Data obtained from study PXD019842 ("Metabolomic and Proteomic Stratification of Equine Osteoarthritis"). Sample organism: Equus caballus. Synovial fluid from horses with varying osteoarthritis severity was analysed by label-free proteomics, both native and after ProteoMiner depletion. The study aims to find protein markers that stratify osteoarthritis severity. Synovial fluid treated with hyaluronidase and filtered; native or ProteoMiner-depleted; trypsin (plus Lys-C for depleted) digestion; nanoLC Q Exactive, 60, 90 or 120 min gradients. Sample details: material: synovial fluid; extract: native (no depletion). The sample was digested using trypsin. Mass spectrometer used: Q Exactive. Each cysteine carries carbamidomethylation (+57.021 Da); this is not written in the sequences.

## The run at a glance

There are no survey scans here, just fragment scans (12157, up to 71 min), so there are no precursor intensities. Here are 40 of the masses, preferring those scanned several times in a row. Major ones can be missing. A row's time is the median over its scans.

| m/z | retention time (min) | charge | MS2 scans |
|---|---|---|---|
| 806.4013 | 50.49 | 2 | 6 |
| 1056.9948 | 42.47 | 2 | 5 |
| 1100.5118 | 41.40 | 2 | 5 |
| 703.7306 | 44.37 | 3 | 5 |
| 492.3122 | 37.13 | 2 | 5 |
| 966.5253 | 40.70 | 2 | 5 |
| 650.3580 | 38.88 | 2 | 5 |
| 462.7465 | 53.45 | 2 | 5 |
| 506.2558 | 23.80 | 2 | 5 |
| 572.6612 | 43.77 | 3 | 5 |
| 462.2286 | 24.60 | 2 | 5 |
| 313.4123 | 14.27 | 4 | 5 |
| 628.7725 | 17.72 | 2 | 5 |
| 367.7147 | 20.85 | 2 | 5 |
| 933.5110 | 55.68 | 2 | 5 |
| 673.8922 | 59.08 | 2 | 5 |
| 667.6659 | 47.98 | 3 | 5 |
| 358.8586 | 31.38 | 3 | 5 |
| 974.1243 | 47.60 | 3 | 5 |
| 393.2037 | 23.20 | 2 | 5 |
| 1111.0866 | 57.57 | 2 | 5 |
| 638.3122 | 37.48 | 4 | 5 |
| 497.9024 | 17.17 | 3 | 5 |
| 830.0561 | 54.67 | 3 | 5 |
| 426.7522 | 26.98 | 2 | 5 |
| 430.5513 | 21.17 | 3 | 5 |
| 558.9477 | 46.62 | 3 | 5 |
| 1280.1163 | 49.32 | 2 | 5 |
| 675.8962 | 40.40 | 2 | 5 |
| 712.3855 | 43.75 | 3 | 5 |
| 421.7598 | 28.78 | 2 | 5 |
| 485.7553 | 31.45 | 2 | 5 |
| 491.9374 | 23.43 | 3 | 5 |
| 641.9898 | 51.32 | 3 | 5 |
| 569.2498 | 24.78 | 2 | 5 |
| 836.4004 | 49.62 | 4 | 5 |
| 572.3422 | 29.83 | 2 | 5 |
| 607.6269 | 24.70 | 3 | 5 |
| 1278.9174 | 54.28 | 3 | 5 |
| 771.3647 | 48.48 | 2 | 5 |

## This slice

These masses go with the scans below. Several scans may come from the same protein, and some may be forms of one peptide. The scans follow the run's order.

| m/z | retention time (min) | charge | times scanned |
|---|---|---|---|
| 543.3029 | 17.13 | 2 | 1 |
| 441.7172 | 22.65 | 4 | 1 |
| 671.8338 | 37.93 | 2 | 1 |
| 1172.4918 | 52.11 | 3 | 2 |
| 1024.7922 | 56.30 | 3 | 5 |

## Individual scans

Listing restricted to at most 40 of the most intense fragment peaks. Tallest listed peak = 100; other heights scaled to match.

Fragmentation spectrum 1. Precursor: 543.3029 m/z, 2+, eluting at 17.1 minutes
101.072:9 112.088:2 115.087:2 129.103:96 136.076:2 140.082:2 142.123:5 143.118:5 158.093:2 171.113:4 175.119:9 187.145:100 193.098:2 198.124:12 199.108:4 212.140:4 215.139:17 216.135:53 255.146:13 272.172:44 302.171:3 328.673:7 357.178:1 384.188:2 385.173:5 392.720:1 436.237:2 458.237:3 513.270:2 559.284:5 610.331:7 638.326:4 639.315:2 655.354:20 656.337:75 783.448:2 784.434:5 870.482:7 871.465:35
Best candidate: TISKPTGQ[Deamidated]PR
Match confidence: secure, 99%
Source protein: Immunoglobulin heavy constant mu (IGHM, A0A5F5PLA4)
Fragment ions: 187.145 is a2; 656.337 is y6; 216.135 is int. SK; 272.172 is y2; 871.465 is y8; 215.139 is b2; 255.146 is y2-NH3; 198.124 is int. SK-H2O; 175.119 is y1; 328.673 is y6²⁺; 385.173 is int. PTGQ[Deamidated]; 559.284 is y5; 784.434 is y7; 171.113 is int. PT-CO; 199.108 is int. PT; 638.326 is y6-H2O; 458.237 is y4; 302.171 is b3; 639.315 is y6-NH3; 436.237 is y8²⁺; 158.093 is y1-NH3; 112.088 is Imm-R-NH3; 384.188 is y3-NH3; 392.720 is y7²⁺

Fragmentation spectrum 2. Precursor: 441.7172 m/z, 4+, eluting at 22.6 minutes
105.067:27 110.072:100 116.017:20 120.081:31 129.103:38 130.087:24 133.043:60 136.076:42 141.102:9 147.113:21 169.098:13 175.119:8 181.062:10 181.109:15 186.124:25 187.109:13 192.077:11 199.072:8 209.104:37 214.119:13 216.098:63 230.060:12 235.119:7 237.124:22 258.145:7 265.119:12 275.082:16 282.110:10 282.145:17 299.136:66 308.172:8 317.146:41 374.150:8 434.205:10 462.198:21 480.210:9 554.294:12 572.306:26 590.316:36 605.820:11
Best candidate: SQTYICNVAHPASSTK
Match confidence: probable, 90%
Source protein: Immunoglobulin heavy constant mu (IGHM, A0A5F5PLA4)
Fragment ions: 110.072 is Imm-H; 299.136 is b3-H2O; 216.098 is b2; 133.043 is Imm-C(cam); 136.076 is Imm-Y; 317.146 is b3; 129.103 is y1-H2O; 209.104 is int. AH; 590.316 is y6; 572.306 is y6-H2O; 186.124 is int. NV-CO; 130.087 is y1-NH3; 237.124 is int. TY-CO; 147.113 is y1; 462.198 is b4-H2O; 275.082 is int. CN; 181.109 is int. AH-CO; 214.119 is int. NV; 169.098 is int. PA; 265.119 is int. TY; 141.102 is int. PA-CO; 480.210 is b4; 374.150 is int. CNV; 199.072 is b2-NH3; 308.172 is int. VAH; 235.119 is int. HP

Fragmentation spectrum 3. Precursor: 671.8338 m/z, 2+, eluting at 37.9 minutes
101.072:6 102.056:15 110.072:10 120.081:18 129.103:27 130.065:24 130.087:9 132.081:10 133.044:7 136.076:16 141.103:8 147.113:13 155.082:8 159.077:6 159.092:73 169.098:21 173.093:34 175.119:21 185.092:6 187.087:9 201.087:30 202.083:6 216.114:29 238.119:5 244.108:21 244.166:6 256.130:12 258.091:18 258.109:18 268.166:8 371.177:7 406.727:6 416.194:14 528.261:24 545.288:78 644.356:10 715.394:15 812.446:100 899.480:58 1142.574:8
Best candidate: AEGWSPAVPCLR
Match confidence: secure, 99%
Source protein: Complement factor H (CFH, F7E3H8)
Fragment ions: 812.446 is y7; 545.288 is y4; 159.092 is Imm-W; 899.480 is y8; 173.093 is a2; 201.087 is b2; 216.114 is int. GW-CO; 528.261 is y4-NH3; 175.119 is y1; 169.098 is int. PA; 244.108 is int. GW; 258.109 is b3; 258.091 is int. PC; 102.056 is Imm-E; 715.394 is y6; 256.130 is int. SPA; 644.356 is y5; 1142.574 is y10; 268.166 is int. PAV; 141.103 is int. PA-CO; 371.177 is int. PCL; 133.044 is Imm-C(cam); 185.092 is int. SP; 406.727 is y7²⁺; 238.119 is int. SPA-H2O

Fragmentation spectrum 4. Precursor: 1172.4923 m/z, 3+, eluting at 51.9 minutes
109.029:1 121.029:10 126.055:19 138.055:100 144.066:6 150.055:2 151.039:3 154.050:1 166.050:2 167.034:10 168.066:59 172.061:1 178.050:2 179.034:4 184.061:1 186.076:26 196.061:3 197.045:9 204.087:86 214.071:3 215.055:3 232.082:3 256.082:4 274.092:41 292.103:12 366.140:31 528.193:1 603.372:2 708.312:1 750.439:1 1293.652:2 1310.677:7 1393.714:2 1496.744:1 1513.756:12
Best candidate: NANFN[Glycan:HexNAc4Hex5NeuAc2]FTELLK
Match confidence: probable, 90%
Source protein: Haptoglobin (LOC100067869, F6XWM5)
Fragment ions: 138.055 is oxonium HexNAc fragment; 204.087 is oxonium HexNAc; 168.066 is oxonium HexNAc-2H2O; 274.092 is oxonium NeuAc-H2O; 366.140 is oxonium HexHexNAc; 186.076 is oxonium HexNAc-H2O; 1513.756 is Y1; 292.103 is oxonium NeuAc; 1310.677 is Y0; 144.066 is oxonium HexNAc fragment; 603.372 is y5; 708.312 is b6; 750.439 is y6; 528.193 is oxonium Hex2HexNAc

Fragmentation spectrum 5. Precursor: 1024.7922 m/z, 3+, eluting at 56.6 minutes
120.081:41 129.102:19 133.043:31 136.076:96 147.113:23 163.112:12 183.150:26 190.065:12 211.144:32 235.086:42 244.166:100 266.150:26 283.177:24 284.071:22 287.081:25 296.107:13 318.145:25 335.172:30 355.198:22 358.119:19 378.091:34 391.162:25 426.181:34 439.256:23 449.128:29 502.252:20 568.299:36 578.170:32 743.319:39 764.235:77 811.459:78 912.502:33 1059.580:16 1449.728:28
Best candidate: not identified

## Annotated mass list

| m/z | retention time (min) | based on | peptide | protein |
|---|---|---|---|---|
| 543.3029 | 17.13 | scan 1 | TISKPTGQ[Deamidated]PR | IGHM |
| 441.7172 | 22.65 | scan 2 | SQTYICNVAHPASSTK | IGHM |
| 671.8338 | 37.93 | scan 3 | AEGWSPAVPCLR | CFH |
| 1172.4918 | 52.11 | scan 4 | NANFN[Glycan:HexNAc4Hex5NeuAc2]FTELLK | Haptoglobin (F6XWM5) |
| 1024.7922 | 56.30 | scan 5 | unassigned | - |

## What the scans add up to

- Scans 1 and 2: 2 peptides of Immunoglobulin heavy constant mu (IGHM, A0A5F5PLA4). These scans cover residues 208-223 and 342-351 of its 525 residues.